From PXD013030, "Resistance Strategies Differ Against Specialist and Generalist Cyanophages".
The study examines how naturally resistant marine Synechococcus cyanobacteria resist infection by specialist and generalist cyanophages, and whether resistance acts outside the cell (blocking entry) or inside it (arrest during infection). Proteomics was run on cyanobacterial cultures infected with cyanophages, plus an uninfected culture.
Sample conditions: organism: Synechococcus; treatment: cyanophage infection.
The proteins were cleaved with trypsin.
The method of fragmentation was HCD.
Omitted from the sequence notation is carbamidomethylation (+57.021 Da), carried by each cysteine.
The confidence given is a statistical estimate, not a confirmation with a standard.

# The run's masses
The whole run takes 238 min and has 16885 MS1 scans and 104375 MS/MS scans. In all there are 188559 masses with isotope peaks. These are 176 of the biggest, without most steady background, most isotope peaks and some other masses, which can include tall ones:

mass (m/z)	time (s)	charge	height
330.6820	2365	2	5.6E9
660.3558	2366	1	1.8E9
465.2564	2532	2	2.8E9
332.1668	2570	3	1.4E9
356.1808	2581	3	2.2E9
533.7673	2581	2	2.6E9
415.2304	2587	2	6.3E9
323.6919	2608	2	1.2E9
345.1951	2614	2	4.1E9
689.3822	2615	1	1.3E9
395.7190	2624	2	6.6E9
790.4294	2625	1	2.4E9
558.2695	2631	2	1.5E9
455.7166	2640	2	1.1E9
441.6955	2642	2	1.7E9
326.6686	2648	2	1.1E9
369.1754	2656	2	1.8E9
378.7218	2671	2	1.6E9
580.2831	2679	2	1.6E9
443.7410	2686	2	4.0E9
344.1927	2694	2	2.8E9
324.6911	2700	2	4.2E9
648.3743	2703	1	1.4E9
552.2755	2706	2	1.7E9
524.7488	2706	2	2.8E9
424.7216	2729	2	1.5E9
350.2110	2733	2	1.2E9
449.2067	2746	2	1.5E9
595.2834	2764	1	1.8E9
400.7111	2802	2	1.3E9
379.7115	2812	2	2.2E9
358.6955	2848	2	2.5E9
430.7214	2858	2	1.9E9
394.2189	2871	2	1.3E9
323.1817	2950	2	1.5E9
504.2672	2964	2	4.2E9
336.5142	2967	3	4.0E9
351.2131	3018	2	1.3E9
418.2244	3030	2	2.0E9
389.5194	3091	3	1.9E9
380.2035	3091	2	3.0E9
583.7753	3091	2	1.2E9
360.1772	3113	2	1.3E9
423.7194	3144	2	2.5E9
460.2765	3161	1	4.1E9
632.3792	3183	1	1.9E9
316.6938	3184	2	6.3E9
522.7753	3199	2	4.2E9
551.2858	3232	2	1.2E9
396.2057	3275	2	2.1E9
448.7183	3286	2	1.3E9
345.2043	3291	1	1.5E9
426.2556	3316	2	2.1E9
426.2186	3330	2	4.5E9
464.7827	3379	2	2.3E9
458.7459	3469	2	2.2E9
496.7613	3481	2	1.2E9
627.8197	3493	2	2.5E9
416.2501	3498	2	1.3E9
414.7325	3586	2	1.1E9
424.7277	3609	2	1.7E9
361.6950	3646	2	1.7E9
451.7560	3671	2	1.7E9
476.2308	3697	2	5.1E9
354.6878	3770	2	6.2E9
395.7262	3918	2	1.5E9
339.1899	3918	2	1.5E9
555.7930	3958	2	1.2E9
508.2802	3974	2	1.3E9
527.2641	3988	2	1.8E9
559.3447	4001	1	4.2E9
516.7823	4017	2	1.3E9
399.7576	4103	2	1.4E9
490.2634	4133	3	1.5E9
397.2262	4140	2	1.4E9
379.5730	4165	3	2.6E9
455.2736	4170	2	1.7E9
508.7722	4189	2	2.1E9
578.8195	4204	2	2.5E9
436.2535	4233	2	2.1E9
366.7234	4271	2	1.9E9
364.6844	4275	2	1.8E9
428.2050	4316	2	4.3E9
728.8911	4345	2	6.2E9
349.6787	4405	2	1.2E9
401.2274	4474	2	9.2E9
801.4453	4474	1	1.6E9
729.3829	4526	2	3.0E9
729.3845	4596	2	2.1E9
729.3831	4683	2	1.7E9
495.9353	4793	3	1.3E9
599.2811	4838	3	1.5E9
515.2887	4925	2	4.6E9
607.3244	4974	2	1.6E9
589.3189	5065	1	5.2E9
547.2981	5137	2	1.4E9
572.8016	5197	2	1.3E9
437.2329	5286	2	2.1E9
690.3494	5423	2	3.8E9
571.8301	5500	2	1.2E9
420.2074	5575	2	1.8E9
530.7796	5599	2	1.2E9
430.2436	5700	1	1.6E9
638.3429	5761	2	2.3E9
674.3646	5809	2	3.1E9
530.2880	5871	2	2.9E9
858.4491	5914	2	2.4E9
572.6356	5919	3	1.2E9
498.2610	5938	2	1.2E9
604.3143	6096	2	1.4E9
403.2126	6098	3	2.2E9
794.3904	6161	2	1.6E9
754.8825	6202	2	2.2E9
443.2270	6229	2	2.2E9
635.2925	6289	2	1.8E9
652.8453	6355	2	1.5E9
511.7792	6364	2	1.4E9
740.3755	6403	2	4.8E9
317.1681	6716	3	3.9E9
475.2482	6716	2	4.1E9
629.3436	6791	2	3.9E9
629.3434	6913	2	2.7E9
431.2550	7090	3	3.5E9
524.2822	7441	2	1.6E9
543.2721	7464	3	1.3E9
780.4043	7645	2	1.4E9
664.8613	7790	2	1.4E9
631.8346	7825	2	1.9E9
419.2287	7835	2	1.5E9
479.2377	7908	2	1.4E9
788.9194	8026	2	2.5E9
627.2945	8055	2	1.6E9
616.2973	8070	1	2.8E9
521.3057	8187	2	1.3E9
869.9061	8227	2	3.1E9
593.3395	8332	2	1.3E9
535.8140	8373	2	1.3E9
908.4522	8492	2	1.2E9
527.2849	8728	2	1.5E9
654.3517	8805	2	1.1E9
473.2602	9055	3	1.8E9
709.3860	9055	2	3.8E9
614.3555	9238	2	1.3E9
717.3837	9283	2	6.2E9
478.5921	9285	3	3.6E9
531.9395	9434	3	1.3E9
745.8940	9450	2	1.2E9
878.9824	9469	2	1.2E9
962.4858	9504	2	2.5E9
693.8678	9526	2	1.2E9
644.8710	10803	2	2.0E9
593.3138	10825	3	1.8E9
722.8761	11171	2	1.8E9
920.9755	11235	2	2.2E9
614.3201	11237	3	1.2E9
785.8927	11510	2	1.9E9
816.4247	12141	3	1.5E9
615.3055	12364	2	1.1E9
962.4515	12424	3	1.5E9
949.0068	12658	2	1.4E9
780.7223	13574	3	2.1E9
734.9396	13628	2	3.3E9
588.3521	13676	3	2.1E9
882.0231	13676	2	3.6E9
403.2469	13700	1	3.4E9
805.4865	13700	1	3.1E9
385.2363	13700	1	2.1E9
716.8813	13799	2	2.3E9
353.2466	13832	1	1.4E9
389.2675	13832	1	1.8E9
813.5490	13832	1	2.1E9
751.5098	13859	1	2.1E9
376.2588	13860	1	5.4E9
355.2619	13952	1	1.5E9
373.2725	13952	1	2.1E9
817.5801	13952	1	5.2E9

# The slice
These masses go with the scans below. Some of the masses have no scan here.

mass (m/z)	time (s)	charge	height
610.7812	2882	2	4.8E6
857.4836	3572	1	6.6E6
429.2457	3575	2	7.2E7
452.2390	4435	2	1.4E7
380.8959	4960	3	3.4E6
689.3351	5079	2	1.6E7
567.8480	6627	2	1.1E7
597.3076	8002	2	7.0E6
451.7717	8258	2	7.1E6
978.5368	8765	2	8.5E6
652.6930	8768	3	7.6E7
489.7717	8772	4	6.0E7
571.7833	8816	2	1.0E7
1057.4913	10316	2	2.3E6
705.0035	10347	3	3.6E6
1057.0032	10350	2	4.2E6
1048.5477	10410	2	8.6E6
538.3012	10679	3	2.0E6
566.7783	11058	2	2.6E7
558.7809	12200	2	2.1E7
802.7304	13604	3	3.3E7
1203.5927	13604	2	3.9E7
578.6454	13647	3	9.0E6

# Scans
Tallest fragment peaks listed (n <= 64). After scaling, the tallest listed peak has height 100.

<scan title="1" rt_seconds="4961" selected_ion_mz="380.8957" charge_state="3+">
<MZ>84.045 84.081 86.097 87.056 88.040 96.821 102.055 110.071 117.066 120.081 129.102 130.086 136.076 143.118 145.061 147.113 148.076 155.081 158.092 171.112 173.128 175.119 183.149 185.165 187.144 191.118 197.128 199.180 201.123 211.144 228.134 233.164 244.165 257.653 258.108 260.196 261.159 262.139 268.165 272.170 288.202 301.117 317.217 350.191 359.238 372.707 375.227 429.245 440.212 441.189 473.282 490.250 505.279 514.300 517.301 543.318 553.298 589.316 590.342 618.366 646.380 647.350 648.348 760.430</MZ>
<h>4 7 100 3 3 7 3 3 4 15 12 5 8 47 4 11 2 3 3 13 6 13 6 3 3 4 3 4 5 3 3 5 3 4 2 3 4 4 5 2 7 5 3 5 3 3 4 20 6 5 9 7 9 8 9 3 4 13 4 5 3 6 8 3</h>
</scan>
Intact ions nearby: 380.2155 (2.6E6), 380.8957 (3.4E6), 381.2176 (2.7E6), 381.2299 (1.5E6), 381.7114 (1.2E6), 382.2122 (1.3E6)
Top candidate: LGIPLSEQKR
Confidence: 85%
Ion assignments:
| m/z | ion |
|---|---|
| 86.097 | L/I immonium |
| 143.118 | a2 |
| 429.245 | y7++ |
| 175.119 | y1 |
| 171.112 | b2 |
| 514.300 | y9++ |
| 84.081 | K-NH3 immonium |
| 173.128 | internal LS-CO |
| 647.350 | y5 |
| 183.149 | internal IP-CO |
| 268.165 | internal GIP |
| 201.123 | internal LS |
| 84.045 | E-H2O immonium |
| 211.144 | internal IP |
| 102.055 | E immonium |
| 760.430 | y6 |
| 158.092 | y1-NH3 |
| 258.108 | internal EQ |

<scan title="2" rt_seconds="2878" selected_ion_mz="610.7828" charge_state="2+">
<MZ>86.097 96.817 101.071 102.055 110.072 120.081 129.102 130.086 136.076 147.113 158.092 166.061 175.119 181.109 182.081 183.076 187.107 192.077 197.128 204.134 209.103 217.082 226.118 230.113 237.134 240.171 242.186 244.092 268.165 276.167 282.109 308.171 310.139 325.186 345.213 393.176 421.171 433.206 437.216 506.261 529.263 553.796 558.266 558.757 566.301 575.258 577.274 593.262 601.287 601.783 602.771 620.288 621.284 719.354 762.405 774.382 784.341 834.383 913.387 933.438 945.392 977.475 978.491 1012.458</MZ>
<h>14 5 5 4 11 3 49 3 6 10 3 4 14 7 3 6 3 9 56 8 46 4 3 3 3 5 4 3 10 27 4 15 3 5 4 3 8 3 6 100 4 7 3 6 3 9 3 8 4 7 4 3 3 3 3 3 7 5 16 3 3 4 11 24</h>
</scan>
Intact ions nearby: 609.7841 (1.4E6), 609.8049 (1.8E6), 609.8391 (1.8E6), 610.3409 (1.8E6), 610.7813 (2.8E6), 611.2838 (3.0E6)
Top candidate: no reliable match

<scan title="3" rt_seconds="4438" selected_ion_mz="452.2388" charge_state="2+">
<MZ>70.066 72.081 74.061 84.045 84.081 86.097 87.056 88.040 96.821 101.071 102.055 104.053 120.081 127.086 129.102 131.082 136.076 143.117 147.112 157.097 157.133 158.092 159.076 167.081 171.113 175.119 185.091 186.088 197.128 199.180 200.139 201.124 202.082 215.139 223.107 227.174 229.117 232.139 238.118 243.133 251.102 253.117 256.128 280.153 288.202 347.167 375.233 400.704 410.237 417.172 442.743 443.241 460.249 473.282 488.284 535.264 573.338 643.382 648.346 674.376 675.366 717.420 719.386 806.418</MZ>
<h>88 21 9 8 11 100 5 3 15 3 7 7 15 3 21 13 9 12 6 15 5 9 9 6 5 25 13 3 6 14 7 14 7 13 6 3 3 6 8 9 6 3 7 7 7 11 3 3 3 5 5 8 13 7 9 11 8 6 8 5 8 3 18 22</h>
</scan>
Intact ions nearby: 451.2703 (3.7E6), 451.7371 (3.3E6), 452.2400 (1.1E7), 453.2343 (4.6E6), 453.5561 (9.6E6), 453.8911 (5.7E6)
Top candidate: PSALCLSR
Confidence: 99%
Ion assignments:
| m/z | ion |
|---|---|
| 86.097 | L/I immonium |
| 70.066 | P immonium |
| 175.119 | y1 |
| 806.418 | y7 |
| 719.386 | y6 |
| 157.097 | a2 |
| 201.124 | internal LS |
| 185.091 | b2 |
| 131.082 | internal SA-CO |
| 535.264 | y4 |
| 159.076 | internal SA |
| 158.092 | y1-NH3 |
| 648.346 | y5 |
| 238.118 | b3-H2O |
| 256.128 | b3 |
| 167.081 | b2-H2O |
| 375.233 | y3 |

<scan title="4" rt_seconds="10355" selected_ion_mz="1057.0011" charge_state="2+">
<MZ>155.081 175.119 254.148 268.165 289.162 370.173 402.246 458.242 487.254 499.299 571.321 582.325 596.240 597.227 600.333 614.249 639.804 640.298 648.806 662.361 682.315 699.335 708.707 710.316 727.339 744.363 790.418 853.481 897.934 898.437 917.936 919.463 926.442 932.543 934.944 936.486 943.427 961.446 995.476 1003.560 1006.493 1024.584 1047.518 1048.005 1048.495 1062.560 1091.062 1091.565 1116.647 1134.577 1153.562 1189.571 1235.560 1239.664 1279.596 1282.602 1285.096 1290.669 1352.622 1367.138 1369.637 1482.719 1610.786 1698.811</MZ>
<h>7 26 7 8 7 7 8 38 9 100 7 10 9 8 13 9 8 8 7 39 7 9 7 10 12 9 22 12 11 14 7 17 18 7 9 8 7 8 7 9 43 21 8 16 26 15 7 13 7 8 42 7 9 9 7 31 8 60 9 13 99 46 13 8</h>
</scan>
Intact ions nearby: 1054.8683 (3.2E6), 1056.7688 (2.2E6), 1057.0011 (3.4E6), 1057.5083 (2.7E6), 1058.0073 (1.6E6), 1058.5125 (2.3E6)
Top candidate: FNGPSQLSEFSEQYPNLR
Confidence: 99%
Ion assignments:
| m/z | ion |
|---|---|
| 499.299 | y4 |
| 1369.637 | y11 |
| 1482.719 | y12 |
| 1006.493 | y8 |
| 1153.562 | y9 |
| 662.361 | y5 |
| 1282.602 | y10 |
| 175.119 | y1 |
| 1048.495 | precursor-NH3++ |
| 790.418 | y6 |
| 926.442 | y16++ |
| 919.463 | y7 |
| 1048.005 | precursor-H2O++ |
| 898.437 | y15++ isotope |
| 1610.786 | y13 |
| 727.339 | b7-NH3 |
| 897.934 | y15++ |
| 744.363 | b7 |
| 1352.622 | y11-NH3 |
| 614.249 | b6-NH3 |
| 402.246 | y3 |
| 370.173 | internal GPSQ |
| 917.936 | y16-NH3++ |
| 155.081 | internal GP |

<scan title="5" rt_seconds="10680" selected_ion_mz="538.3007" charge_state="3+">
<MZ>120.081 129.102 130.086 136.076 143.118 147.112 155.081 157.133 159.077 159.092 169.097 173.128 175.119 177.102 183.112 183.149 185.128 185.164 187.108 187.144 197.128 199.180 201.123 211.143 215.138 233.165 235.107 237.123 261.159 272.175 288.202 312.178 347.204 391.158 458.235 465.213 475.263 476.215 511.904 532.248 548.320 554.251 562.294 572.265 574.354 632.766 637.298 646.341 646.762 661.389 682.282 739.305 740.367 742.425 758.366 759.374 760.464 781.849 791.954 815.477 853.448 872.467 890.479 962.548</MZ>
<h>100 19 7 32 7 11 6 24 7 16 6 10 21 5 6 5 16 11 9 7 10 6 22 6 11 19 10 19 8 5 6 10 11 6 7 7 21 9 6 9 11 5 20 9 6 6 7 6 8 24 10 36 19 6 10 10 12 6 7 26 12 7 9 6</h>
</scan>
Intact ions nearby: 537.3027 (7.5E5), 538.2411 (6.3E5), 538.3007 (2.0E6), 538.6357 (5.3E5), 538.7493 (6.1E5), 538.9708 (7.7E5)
Top candidate: QQSLDPALVSALATAK
Confidence: 90%
Ion assignments:
| m/z | ion |
|---|---|
| 661.389 | y7 |
| 201.123 | y2-NH3 |
| 129.102 | y1-H2O |
| 740.367 | b7 |
| 853.448 | b8 |
| 760.464 | y8 |
| 147.112 | y1 |
| 572.265 | b5 |
| 187.108 | y4-NH3++ |
| 130.086 | y1-NH3 |
| 574.354 | y6 |
| 554.251 | b5-H2O |

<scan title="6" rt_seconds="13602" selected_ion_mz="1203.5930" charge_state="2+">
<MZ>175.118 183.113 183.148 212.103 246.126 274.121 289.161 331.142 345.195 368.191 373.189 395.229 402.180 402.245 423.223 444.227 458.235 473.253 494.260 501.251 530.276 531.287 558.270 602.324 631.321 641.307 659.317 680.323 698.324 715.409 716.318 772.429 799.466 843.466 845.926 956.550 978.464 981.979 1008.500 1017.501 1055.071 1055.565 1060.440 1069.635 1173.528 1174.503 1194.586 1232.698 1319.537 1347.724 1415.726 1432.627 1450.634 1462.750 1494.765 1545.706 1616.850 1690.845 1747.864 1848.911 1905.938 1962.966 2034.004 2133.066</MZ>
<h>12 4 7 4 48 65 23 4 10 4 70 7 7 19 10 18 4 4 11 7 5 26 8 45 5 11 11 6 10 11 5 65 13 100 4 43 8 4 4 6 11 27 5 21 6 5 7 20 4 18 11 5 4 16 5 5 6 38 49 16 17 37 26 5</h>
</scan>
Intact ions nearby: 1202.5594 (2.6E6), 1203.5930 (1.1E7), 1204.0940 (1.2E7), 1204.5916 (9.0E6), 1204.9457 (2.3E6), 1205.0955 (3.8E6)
Top candidate: CLVAGGTGPMDDYLIAGLAEINR
Confidence: 99%
Ion assignments:
| m/z | ion |
|---|---|
| 843.466 | y8 |
| 373.189 | b3 |
| 772.429 | y7 |
| 274.121 | b2 |
| 1747.864 | y16 |
| 246.126 | a2 |
| 602.324 | y5 |
| 956.550 | y9 |
| 1690.845 | y15 |
| 1962.966 | y19 |
| 531.287 | y4 |
| 2034.004 | y20 |
| 289.161 | y2 |
| 1069.635 | y10 |
| 1232.698 | y11 |
| 402.245 | y3 |
| 444.227 | b4 |
| 1347.724 | y12 |
| 1905.938 | y18 |
| 1462.750 | y13 |
| 1848.911 | y17 |
| 175.118 | y1 |
| 715.409 | y6 |
| 641.307 | b7-H2O |
| 659.317 | b7 |
| 698.324 | b8-H2O |
| 345.195 | a3 |
| 558.270 | b6 |
| 1194.586 | precursor-H2O++ |
| 501.251 | b5 |
| 1017.501 | y20++ |
| 631.321 | a7 |
| 1432.627 | b14-H2O |
| 2133.066 | y21 |
| 530.276 | a6 |
| 1545.706 | b15-H2O |
| 1450.634 | b14 |
| 845.926 | y15++ |
| 473.253 | a5 |
| 981.979 | y19++ |
| 1008.500 | y20-H2O++ |
| 1319.537 | b13-H2O |

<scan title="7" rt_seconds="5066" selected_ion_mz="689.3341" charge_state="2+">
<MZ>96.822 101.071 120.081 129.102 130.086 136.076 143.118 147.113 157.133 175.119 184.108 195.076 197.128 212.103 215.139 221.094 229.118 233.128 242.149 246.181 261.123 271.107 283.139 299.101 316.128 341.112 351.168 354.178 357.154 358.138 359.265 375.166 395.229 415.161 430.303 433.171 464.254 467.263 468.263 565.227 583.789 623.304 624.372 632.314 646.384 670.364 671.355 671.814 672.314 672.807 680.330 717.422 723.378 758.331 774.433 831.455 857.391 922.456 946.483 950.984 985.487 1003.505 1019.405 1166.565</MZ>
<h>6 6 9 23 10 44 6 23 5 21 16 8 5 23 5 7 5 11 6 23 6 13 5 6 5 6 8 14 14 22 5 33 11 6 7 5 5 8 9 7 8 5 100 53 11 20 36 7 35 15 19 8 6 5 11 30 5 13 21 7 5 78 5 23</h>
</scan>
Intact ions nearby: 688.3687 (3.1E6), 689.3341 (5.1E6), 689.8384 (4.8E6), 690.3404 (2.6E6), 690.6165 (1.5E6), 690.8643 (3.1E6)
Top candidate: NPYGDGGASEAIVK
Confidence: 99%
Ion assignments:
| m/z | ion |
|---|---|
| 1003.505 | y11 |
| 632.314 | y13++ |
| 136.076 | Y immonium |
| 375.166 | b3 |
| 831.455 | y9 |
| 212.103 | b2 |
| 1166.565 | y12 |
| 129.102 | y1-H2O |
| 147.113 | y1 |
| 246.181 | y2 |
| 358.138 | b3-NH3 |
| 946.483 | y10 |
| 680.330 | precursor-H2O++ |
| 184.108 | a2 |
| 357.154 | b3-H2O |
| 774.433 | y8 |
| 233.128 | internal PY-CO |
| 130.086 | y1-NH3 |
| 583.789 | y12++ |
| 195.076 | b2-NH3 |
| 430.303 | y4 |
| 221.094 | internal YG |
| 261.123 | internal PY |
| 415.161 | b4-NH3 |
| 985.487 | y11-H2O |
| 359.265 | y3 |
| 1019.405 | b11 |
| 623.304 | y13-H2O++ |
| 433.171 | internal PYGD |

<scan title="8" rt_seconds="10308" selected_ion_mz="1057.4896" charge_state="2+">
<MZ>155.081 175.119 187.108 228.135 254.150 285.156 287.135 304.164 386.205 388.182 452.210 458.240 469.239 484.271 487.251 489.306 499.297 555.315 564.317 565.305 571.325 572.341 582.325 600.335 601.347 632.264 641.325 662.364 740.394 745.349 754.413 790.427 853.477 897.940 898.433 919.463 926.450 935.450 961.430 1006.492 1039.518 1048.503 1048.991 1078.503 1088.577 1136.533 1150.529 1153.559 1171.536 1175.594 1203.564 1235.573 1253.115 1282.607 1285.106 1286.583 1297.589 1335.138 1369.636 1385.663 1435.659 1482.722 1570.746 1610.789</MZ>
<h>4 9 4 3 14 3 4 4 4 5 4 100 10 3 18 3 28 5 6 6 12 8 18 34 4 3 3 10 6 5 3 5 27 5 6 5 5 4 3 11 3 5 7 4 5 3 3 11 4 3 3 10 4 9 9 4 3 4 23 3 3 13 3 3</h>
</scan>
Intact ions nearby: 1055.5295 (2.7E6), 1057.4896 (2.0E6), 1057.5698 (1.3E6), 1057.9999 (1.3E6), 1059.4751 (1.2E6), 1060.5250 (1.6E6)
Compared with scan 4, the neutral mass is about 0.98 Da heavier. The peaks in common include scan 4's y8, y9, y10, y11, y12, y13, y15++ and y16++. Moved by the same mass: that scan's b7 to 745.349.
Top candidate: FN[+0.9840]GPSQLSEFSEQYPNLR
Confidence: 95%
Ion assignments:
| m/z | ion |
|---|---|
| 499.297 | y4 |
| 1369.636 | y11 |
| 1482.722 | y12 |
| 1153.559 | y9 |
| 1006.492 | y8 |
| 662.364 | y5 |
| 175.119 | y1 |
| 1282.607 | y10 |
| 1048.991 | precursor-NH3++ |
| 926.450 | y16++ |
| 919.463 | y7 |
| 790.427 | y6 |
| 745.349 | b7 |
| 1048.503 | precursor-H2O++ |
| 897.940 | y15++ |
| 1610.789 | y13 |
| 961.430 | b9 |
| 1136.533 | y9-NH3 |
| 632.264 | b6 |

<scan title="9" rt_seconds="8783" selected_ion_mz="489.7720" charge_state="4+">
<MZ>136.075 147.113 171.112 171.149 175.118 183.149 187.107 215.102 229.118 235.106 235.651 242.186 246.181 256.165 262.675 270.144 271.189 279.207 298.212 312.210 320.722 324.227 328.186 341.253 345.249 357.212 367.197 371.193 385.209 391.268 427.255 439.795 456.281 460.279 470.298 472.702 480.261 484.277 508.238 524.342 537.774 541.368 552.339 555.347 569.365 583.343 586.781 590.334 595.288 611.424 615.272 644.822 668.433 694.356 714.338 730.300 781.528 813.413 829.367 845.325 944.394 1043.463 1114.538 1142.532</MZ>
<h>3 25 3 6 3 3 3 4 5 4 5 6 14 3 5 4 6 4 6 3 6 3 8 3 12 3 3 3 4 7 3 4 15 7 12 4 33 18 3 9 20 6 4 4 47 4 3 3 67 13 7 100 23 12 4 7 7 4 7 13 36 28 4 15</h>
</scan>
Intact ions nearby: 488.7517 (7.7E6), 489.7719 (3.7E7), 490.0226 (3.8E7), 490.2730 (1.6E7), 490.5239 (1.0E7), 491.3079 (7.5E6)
Top candidate: LKIDVVVDDERVDDVVK
Confidence: 99%
Ion assignments:
| m/z | ion |
|---|---|
| 644.822 | y11++ |
| 595.288 | y10++ |
| 569.365 | b5 |
| 480.261 | y8++ |
| 147.113 | y1 |
| 668.433 | b6 |
| 537.774 | y9++ |
| 456.281 | internal KIDV |
| 246.181 | y2 |
| 470.298 | b4 |
| 694.356 | y12++ |
| 345.249 | y3 |
| 328.186 | internal IDV |
| 460.279 | y4 |
| 541.368 | a5 |
| 298.212 | internal VVV |
| 242.186 | b2 |
| 235.651 | b4++ |
| 229.118 | internal ID |
| 215.102 | internal DV |
| 552.339 | b5-NH3 |
| 187.107 | internal DV-CO |
| 357.212 | internal KID |
| 427.255 | internal IDVV |

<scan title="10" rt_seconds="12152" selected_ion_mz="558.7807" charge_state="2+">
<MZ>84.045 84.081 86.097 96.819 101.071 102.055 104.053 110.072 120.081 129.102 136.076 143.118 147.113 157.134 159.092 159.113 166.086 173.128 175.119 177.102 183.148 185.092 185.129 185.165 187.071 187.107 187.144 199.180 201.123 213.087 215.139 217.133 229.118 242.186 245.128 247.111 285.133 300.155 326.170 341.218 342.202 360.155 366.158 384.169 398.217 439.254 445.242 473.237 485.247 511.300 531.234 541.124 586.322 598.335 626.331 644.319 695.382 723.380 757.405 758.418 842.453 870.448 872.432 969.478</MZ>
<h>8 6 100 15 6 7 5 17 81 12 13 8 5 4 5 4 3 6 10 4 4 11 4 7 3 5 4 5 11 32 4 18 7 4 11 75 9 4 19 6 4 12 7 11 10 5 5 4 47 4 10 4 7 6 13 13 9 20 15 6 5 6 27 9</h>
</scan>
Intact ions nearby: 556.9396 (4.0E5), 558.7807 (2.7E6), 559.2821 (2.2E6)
Top candidate: FPDLLFHPM
Confidence: 99%
Ion assignments:
| m/z | ion |
|---|---|
| 86.097 | L/I immonium |
| 120.081 | F immonium |
| 247.111 | y2 |
| 485.247 | y8++ |
| 213.087 | internal PD |
| 872.432 | y7 |
| 723.380 | internal PDLLFH |
| 326.170 | internal PDL |
| 217.133 | a2 |
| 110.072 | H immonium |
| 757.405 | y6 |
| 644.319 | y5 |
| 360.155 | b3 |
| 185.092 | internal PD-CO |
| 201.123 | internal DL-CO |
| 384.169 | y3 |
| 245.128 | b2 |
| 531.234 | y4 |
| 398.217 | internal LFH |
| 285.133 | internal FH |
| 969.478 | y8 |
| 586.322 | b5 |
| 229.118 | internal DL |
| 366.158 | y3-H2O |
| 870.448 | b7 |
| 445.242 | a4 |
| 439.254 | internal PDLL |
| 104.053 | M immonium |
| 842.453 | a7 |
| 511.300 | internal LLFH |
| 473.237 | b4 |
| 342.202 | internal DLL |

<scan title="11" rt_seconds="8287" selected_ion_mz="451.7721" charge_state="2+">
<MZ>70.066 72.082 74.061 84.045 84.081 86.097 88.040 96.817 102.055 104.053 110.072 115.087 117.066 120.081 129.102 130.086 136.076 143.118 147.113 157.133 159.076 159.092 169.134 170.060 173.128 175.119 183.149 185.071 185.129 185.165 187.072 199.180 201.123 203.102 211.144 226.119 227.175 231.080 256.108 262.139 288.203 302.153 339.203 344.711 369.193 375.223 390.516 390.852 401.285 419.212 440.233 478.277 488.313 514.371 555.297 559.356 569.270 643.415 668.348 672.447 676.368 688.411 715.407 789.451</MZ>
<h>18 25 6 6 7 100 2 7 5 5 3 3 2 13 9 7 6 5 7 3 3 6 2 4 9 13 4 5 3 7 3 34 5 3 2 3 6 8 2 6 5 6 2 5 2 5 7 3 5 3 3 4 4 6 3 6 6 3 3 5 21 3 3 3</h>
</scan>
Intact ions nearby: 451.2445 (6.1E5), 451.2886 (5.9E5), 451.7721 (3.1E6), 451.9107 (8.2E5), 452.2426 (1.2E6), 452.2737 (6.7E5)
Top candidate: LIGMLLDK
Confidence: 90%
Ion assignments:
| m/z | ion |
|---|---|
| 86.097 | L/I immonium |
| 199.180 | a2 |
| 676.368 | y6 |
| 129.102 | y1-H2O |
| 147.113 | y1 |
| 84.081 | K-NH3 immonium |
| 130.086 | y1-NH3 |
| 302.153 | internal IGM |
| 227.175 | b2 |
| 262.139 | y2 |
| 104.053 | M immonium |
| 375.223 | y3 |
| 789.451 | y7 |
| 88.040 | D immonium |

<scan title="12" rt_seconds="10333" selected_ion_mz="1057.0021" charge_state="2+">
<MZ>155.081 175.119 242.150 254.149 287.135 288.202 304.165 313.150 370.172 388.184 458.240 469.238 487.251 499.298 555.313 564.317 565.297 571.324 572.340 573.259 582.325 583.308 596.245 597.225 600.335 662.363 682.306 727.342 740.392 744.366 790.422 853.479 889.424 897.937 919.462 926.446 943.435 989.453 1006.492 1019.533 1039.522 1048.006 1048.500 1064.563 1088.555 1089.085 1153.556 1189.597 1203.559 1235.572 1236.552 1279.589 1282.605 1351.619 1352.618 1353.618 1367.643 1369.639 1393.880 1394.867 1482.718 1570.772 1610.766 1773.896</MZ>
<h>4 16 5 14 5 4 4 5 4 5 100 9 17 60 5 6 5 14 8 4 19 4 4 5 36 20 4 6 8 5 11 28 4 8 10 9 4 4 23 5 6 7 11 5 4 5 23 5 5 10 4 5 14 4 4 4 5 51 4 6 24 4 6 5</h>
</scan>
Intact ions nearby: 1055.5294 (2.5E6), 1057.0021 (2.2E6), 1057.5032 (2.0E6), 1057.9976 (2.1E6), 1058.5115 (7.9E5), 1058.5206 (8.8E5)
The same precursor as scan 4 and at about the same time. Shared peaks include that scan's y8, y9, y10, y11, y12, y13, y15++ and y16++.
Top candidate: FNGPSQLSEFSEQYPNLR
Confidence: 99%
Ion assignments:
| m/z | ion |
|---|---|
| 499.298 | y4 |
| 1369.639 | y11 |
| 1482.718 | y12 |
| 1006.492 | y8 |
| 1153.556 | y9 |
| 662.363 | y5 |
| 175.119 | y1 |
| 1282.605 | y10 |
| 1048.500 | precursor-NH3++ |
| 790.422 | y6 |
| 919.462 | y7 |
| 926.446 | y16++ |
| 897.937 | y15++ |
| 1048.006 | precursor-H2O++ |
| 727.342 | b7-NH3 |
| 1610.766 | y13 |
| 313.150 | internal PSQ |
| 242.150 | internal QL |
| 744.366 | b7 |
| 1353.618 | y11-NH3 isotope |
| 1352.618 | y11-NH3 |
| 370.172 | internal GPSQ |
| 288.202 | y2 |
| 155.081 | internal GP |
| 1351.619 | y11-H2O |
| 889.424 | y15-NH3++ |

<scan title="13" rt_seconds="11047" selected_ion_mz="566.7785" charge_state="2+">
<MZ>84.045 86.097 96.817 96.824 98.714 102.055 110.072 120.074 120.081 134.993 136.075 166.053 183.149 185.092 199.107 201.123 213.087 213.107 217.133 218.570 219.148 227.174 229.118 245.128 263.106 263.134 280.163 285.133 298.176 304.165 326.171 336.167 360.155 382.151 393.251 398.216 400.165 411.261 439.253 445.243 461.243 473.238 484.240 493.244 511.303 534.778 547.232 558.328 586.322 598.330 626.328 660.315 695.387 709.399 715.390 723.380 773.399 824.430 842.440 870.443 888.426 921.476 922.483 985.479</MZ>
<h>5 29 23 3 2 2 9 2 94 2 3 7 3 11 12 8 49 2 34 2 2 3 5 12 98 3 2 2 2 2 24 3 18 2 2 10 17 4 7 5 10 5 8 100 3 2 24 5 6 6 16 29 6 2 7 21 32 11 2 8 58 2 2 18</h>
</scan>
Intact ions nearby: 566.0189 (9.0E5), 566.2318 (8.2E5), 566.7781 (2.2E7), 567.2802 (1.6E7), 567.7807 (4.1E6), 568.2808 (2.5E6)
Against scan 10, the neutral mass is about 16.00 Da heavier. The peaks in common include scan 10's b2, b3, b4, b5 and b7. Shifted by that mass: that scan's y2 to 263.106, y3 to 400.165, y4 to 547.232, y5 to 660.315, y6 to 773.399.
Top candidate: FPDLLFHPM[+15.9949]
Confidence: 98%
Ion assignments:
| m/z | ion |
|---|---|
| 493.244 | y8++ |
| 263.106 | y2 |
| 120.081 | F immonium |
| 888.426 | y7 |
| 213.087 | internal PD |
| 217.133 | a2 |
| 773.399 | y6 |
| 86.097 | L/I immonium |
| 660.315 | y5 |
| 326.171 | internal PDL |
| 547.232 | y4 |
| 723.380 | internal PDLLFH |
| 985.479 | y8 |
| 360.155 | b3 |
| 400.165 | y3 |
| 245.128 | b2 |
| 199.107 | y2-CH4SO |
| 824.430 | y7-CH4SO |
| 185.092 | internal PD-CO |
| 398.216 | internal LFH |
| 461.243 | y8-CH4SO++ |
| 110.072 | H immonium |
| 870.443 | b7 |
| 201.123 | internal DL-CO |
| 484.240 | y8-H2O++ |
| 166.053 | y1 |
| 439.253 | internal PDLL |
| 586.322 | b5 |
| 445.243 | a4 |
| 558.328 | a5 |
| 229.118 | internal DL |
| 473.238 | b4 |
| 511.303 | internal LLFH |
| 227.174 | internal LL |
| 336.167 | y3-CH4SO |
| 709.399 | y6-CH4SO |
| 382.151 | y3-H2O |
| 534.778 | precursor-CH4SO++ |
| 285.133 | internal FH |
| 102.055 | y1-CH4SO |
| 921.476 | y8-CH4SO |

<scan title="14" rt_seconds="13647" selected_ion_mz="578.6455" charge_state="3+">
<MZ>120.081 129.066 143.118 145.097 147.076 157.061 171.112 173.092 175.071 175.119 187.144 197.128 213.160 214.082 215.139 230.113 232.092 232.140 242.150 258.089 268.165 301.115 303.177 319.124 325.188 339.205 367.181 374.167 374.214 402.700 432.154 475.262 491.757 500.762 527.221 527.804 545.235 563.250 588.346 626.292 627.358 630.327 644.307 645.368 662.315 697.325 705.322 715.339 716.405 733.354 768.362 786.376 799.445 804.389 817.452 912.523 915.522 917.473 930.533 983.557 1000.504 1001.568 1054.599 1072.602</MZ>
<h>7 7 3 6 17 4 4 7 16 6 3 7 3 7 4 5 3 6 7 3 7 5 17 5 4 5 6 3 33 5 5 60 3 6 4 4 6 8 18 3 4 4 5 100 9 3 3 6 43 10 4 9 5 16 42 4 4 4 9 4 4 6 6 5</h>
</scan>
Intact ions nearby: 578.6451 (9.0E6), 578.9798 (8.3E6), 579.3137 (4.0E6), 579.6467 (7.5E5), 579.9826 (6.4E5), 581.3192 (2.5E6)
Top candidate: SSGSMLVAALTAGLTAAGR
Confidence: 99%
Ion assignments:
| m/z | ion |
|---|---|
| 645.368 | y7 |
| 475.262 | y5 |
| 716.405 | y8 |
| 817.452 | y9 |
| 374.214 | y4 |
| 588.346 | y6 |
| 147.076 | a2 |
| 303.177 | y3 |
| 175.071 | b2 |
| 804.389 | b9 |
| 733.354 | b8 |
| 662.315 | b7 |
| 930.533 | y10 |
| 786.376 | b9-H2O |
| 563.250 | b6 |
| 173.092 | internal TA |
| 129.066 | internal AG |
| 197.128 | internal LT-H2O |
| 214.082 | b3-H2O |
| 242.150 | internal VAA |
| 545.235 | b6-H2O |
| 145.097 | internal TA-CO |
| 232.140 | y2 |
| 1054.599 | y12-H2O |
| 1001.568 | y11 |
| 715.339 | b8-H2O |
| 175.119 | y1 |
| 1072.602 | y12 |
| 432.154 | b5-H2O |
| 230.113 | internal TAG |
| 644.307 | b7-H2O |
| 799.445 | y9-H2O |
| 301.115 | b4-H2O |
| 319.124 | b4 |
| 215.139 | internal LT |
| 983.557 | y11-H2O |
| 912.523 | y10-H2O |
| 157.061 | b2-H2O |
| 917.473 | b10 |
| 527.804 | y12-H2O++ |
| 1000.504 | b11-H2O |
| 171.112 | internal VA |
| 627.358 | y7-H2O |
| 187.144 | internal LT-CO |
| 213.160 | internal LV |
| 143.118 | internal VA-CO |
| 232.092 | b3 |

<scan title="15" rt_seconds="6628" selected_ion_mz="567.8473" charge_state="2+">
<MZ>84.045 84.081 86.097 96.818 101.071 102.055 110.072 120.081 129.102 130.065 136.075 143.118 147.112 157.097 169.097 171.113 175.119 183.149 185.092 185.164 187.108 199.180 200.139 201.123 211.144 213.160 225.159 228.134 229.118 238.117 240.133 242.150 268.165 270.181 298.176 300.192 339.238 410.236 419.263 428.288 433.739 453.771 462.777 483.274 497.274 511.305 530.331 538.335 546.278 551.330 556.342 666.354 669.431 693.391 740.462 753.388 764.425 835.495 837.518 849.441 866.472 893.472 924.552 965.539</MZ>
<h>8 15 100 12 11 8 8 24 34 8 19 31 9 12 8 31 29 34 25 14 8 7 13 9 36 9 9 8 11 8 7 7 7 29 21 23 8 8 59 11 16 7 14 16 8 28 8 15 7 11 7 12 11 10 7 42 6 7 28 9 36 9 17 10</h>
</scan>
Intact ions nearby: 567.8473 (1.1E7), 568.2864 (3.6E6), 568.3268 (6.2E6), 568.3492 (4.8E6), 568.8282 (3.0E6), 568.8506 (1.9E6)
Top candidate: LPSPALQKPLA
Confidence: 99%
Ion assignments:
| m/z | ion |
|---|---|
| 86.097 | L/I immonium |
| 419.263 | y8++ |
| 211.144 | b2 |
| 183.149 | a2 |
| 270.181 | a3 |
| 837.518 | y8 |
| 511.305 | y10++ |
| 185.092 | internal PS |
| 300.192 | y3 |
| 298.176 | b3 |
| 924.552 | y9 |
| 538.335 | internal PALQK |
| 84.081 | K-NH3 immonium |
| 462.777 | y9++ |
| 157.097 | internal PS-CO |
| 428.288 | y4 |
| 101.071 | Q immonium |
| 669.431 | y6 |
| 84.045 | Q-NH3 immonium |
| 339.238 | internal KPL |
| 169.097 | internal PA |
| 740.462 | y7 |
| 453.771 | y9-H2O++ |
| 242.150 | internal LQ |
| 556.342 | y5 |
| 835.495 | b8 |

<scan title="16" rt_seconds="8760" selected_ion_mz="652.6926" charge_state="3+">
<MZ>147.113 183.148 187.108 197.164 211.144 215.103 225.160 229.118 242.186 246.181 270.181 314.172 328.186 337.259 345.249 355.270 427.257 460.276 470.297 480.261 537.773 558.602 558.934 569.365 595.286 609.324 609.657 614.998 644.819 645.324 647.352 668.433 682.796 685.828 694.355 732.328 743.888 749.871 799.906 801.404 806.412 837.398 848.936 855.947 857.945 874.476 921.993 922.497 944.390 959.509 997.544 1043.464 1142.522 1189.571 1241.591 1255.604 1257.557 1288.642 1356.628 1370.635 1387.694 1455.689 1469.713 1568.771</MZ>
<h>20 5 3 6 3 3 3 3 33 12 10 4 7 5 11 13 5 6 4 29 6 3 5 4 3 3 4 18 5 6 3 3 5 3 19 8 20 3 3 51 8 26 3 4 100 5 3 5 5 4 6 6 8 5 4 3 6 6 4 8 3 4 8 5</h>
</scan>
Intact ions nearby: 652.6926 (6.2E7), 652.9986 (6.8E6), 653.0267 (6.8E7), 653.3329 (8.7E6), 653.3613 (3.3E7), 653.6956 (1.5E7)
The same neutral mass as scan 9, in a different charge state and at about the same time. Recurring here: scan 9's y2, y3, y4, y8++, y9++, y10++, y11++ and y12++.
Top candidate: LKIDVVVDDERVDDVVK
Confidence: 99%
Ion assignments:
| m/z | ion |
|---|---|
| 857.945 | y15++ |
| 801.404 | y14++ |
| 242.186 | b2 |
| 480.261 | y8++ |
| 147.113 | y1 |
| 743.888 | y13++ |
| 694.355 | y12++ |
| 614.998 | y16+++ |
| 355.270 | b3 |
| 246.181 | y2 |
| 345.249 | y3 |
| 806.412 | b14++ |
| 328.186 | internal IDV |
| 460.276 | y4 |
| 1288.642 | y11 |
| 645.324 | y11++ isotope |
| 537.773 | y9++ |
| 1189.571 | y10 |
| 644.819 | y11++ |
| 922.497 | y16++ isotope |
| 337.259 | b3-H2O |
| 427.257 | internal IDVV |
| 314.172 | internal DVV |
| 855.947 | b15++ |
| 569.365 | b5 |
| 470.297 | b4 |
| 959.509 | y8 |
| 225.160 | b2-NH3 |
| 215.103 | internal DV |
| 921.993 | y16++ |
| 229.118 | internal ID |
| 668.433 | b6 |
| 848.936 | y15-H2O++ |
| 1387.694 | y12 |
| 187.108 | internal DV-CO |
| 595.286 | y10++ |

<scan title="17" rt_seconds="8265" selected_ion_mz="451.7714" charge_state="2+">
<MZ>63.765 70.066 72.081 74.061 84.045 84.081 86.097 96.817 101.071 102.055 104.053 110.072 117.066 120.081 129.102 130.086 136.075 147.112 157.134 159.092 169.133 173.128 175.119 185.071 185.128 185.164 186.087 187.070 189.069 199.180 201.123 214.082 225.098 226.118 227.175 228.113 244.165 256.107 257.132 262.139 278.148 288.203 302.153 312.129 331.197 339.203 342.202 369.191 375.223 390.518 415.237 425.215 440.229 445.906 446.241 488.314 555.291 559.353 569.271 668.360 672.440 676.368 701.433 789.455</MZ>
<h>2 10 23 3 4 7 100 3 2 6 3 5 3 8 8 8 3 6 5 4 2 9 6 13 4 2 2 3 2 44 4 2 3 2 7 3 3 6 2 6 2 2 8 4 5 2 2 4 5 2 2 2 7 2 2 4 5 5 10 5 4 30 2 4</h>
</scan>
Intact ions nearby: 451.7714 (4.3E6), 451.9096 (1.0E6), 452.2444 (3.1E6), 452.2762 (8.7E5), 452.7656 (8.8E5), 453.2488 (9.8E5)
The same precursor as scan 11 and at about the same time. Recurring here: scan 11's b2, y1, y2, y3, y6 and y7.
Top candidate: LIGMLLDK
Confidence: 99%
Ion assignments:
| m/z | ion |
|---|---|
| 86.097 | L/I immonium |
| 199.180 | a2 |
| 676.368 | y6 |
| 130.086 | y1-NH3 |
| 302.153 | internal IGM |
| 129.102 | y1-H2O |
| 84.081 | K-NH3 immonium |
| 227.175 | b2 |
| 262.139 | y2 |
| 147.112 | y1 |
| 375.223 | y3 |
| 789.455 | y7 |
| 104.053 | M immonium |
| 415.237 | b4 |
| 342.202 | internal LLD |
| 189.069 | internal GM |

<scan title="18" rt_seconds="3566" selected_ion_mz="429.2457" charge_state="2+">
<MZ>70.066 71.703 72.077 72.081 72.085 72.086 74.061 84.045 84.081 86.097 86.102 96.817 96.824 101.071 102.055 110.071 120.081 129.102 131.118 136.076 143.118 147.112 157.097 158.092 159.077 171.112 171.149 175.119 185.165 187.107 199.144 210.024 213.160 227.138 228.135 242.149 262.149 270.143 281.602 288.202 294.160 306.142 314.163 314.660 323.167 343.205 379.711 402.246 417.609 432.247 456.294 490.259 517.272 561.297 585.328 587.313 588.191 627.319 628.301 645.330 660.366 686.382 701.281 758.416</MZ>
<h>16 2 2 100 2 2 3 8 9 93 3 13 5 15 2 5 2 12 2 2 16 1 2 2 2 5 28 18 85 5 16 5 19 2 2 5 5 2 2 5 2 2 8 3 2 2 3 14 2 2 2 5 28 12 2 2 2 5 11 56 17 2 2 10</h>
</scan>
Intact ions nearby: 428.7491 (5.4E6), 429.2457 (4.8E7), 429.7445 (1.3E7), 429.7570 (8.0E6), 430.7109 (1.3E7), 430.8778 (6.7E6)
Top candidate: VLQDNLR
Confidence: 99%
Ion assignments:
| m/z | ion |
|---|---|
| 72.081 | V immonium |
| 86.097 | L/I immonium |
| 185.165 | a2 |
| 645.330 | y5 |
| 517.272 | y4 |
| 213.160 | b2 |
| 175.119 | y1 |
| 101.071 | Q immonium |
| 402.246 | y3 |
| 628.301 | y5-NH3 |
| 758.416 | y6 |
| 314.163 | y5-H2O++ |
| 84.045 | Q-NH3 immonium |
| 242.149 | internal LQ |
| 627.319 | y5-H2O |
| 288.202 | y2 |
| 379.711 | y6++ |
| 323.167 | y5++ |
| 158.092 | y1-NH3 |
| 228.135 | internal NL |

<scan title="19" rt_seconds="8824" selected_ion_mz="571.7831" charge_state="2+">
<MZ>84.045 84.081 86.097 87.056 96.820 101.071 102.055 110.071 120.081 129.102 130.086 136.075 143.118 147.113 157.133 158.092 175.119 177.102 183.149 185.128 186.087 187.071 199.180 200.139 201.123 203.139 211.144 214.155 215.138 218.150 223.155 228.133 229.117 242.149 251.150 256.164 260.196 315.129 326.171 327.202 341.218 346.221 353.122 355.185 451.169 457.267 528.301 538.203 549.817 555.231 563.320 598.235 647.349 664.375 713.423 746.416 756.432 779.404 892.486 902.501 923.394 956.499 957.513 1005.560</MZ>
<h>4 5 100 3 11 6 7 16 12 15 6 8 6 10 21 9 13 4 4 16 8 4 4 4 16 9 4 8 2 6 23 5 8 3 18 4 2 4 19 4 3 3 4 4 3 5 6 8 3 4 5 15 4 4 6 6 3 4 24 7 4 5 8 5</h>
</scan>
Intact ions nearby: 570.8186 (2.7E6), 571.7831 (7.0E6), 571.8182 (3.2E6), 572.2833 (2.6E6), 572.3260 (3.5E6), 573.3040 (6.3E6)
Top candidate: no reliable match

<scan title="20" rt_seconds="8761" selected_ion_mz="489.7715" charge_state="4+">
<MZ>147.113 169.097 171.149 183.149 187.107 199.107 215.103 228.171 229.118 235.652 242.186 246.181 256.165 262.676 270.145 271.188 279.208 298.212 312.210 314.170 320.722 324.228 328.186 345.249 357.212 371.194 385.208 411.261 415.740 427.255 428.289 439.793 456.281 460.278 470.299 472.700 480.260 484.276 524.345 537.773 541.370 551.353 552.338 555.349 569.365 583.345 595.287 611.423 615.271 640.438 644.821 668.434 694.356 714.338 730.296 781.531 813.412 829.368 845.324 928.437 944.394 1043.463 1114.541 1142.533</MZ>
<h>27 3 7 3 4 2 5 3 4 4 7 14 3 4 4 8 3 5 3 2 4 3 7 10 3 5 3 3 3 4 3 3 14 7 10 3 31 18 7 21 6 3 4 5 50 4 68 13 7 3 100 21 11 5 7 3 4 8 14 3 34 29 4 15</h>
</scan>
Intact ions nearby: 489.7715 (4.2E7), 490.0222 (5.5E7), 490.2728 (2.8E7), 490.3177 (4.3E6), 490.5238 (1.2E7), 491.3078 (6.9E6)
The same neutral mass as scan 16, in a different charge state and at about the same time. The peaks in common include that scan's y2, y3, y4, y8++, y9++, y10++, y11++ and y12++.
Top candidate: LKIDVVVDDERVDDVVK
Confidence: 99%
Ion assignments:
| m/z | ion |
|---|---|
| 644.821 | y11++ |
| 595.287 | y10++ |
| 569.365 | b5 |
| 480.260 | y8++ |
| 147.113 | y1 |
| 537.773 | y9++ |
| 668.434 | b6 |
| 246.181 | y2 |
| 456.281 | internal KIDV |
| 694.356 | y12++ |
| 470.299 | b4 |
| 345.249 | y3 |
| 328.186 | internal IDV |
| 242.186 | b2 |
| 460.278 | y4 |
| 541.370 | a5 |
| 215.103 | internal DV |
| 298.212 | internal VVV |
| 229.118 | internal ID |
| 187.107 | internal DV-CO |
| 552.338 | b5-NH3 |
| 427.255 | internal IDVV |
| 235.652 | b4++ |
| 357.212 | internal KID |
| 228.171 | y2-H2O |
| 415.740 | y7++ |
| 551.353 | b5-H2O |
| 640.438 | a6 |
| 314.170 | internal DVV |

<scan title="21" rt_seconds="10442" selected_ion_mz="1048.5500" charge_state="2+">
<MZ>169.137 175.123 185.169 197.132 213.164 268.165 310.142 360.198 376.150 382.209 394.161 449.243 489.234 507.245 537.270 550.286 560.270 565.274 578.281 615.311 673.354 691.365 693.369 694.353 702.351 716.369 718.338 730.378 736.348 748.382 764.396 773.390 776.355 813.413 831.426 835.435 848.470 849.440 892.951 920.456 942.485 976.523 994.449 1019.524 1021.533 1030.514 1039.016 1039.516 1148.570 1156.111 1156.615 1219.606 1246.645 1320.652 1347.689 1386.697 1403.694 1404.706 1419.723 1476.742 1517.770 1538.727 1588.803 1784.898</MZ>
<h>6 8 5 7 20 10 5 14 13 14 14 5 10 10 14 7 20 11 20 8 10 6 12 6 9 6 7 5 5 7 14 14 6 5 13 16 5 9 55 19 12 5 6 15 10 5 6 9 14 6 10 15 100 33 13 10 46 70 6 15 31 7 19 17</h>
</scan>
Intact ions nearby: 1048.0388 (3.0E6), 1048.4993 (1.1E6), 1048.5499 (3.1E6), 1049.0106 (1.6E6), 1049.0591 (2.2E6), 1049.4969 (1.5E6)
Top candidate: IVVPVANPSNEQGLITMASR
Confidence: 90%
Ion assignments:
| m/z | ion |
|---|---|
| 1404.706 | y13 isotope |
| 892.951 | y17++ |
| 1403.694 | y13 |
| 1784.898 | y17 |
| 1219.606 | y11 |
| 382.209 | internal PVAN |
| 942.485 | y18++ |
| 565.274 | y5 |
| 268.165 | internal PVA |
| 702.351 | y13++ |
| 976.523 | y9 |
| 848.470 | y8 |

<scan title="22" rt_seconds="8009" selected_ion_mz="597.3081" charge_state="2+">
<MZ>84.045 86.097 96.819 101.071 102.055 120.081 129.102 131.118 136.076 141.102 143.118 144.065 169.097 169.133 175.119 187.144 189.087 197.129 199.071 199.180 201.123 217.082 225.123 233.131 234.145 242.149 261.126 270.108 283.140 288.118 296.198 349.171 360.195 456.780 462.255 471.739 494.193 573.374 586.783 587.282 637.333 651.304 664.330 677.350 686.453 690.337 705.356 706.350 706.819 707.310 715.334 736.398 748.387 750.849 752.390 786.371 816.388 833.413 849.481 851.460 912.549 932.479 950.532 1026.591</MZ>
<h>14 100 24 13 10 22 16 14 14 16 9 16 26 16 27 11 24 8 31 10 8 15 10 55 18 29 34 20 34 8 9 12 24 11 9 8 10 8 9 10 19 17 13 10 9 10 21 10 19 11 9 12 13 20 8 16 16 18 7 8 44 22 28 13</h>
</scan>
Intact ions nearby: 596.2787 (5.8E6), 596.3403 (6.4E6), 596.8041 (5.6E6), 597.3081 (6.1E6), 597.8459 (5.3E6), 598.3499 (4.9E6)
Top candidate: M[+15.9949]LVQGWLDSK with an M+1 precursor
Confidence: 99%
Ion assignments:
| m/z | ion |
|---|---|
| 86.097 | L/I immonium |
| 233.131 | a2 |
| 261.126 | b2 |
| 360.195 | b3 |
| 932.479 | y8 |
| 705.356 | y6 |
| 234.145 | y2 |
| 833.413 | y7 |
| 129.102 | y1-H2O |
| 816.388 | y7-NH3 |
| 84.045 | Q-NH3 immonium |
| 101.071 | Q immonium |
| 349.171 | y3 |
| 462.255 | y4 |
| 296.198 | b3-CH4SO |
| 197.129 | b2-CH4SO |

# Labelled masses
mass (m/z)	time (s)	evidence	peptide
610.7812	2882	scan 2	unlabelled
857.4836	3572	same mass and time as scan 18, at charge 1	VLQDNLR
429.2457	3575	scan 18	VLQDNLR
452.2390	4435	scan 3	PSALCLSR
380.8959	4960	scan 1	LGIPLSEQKR
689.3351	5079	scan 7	NPYGDGGASEAIVK
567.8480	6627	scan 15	LPSPALQKPLA
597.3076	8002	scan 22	M[+15.9949]LVQGWLDSK with an M+1 precursor
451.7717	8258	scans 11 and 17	LIGMLLDK
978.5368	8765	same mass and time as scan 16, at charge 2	LKIDVVVDDERVDDVVK
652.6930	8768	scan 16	LKIDVVVDDERVDDVVK
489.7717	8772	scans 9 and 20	LKIDVVVDDERVDDVVK
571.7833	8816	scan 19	unlabelled
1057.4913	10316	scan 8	FN[+0.9840]GPSQLSEFSEQYPNLR
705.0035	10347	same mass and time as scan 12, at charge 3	FNGPSQLSEFSEQYPNLR
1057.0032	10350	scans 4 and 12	FNGPSQLSEFSEQYPNLR
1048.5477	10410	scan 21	IVVPVANPSNEQGLITMASR
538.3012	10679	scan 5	QQSLDPALVSALATAK
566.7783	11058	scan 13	FPDLLFHPM[+15.9949]
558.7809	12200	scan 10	FPDLLFHPM
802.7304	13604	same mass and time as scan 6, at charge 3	CLVAGGTGPMDDYLIAGLAEINR
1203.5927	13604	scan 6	CLVAGGTGPMDDYLIAGLAEINR
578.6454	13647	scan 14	SSGSMLVAALTAGLTAAGR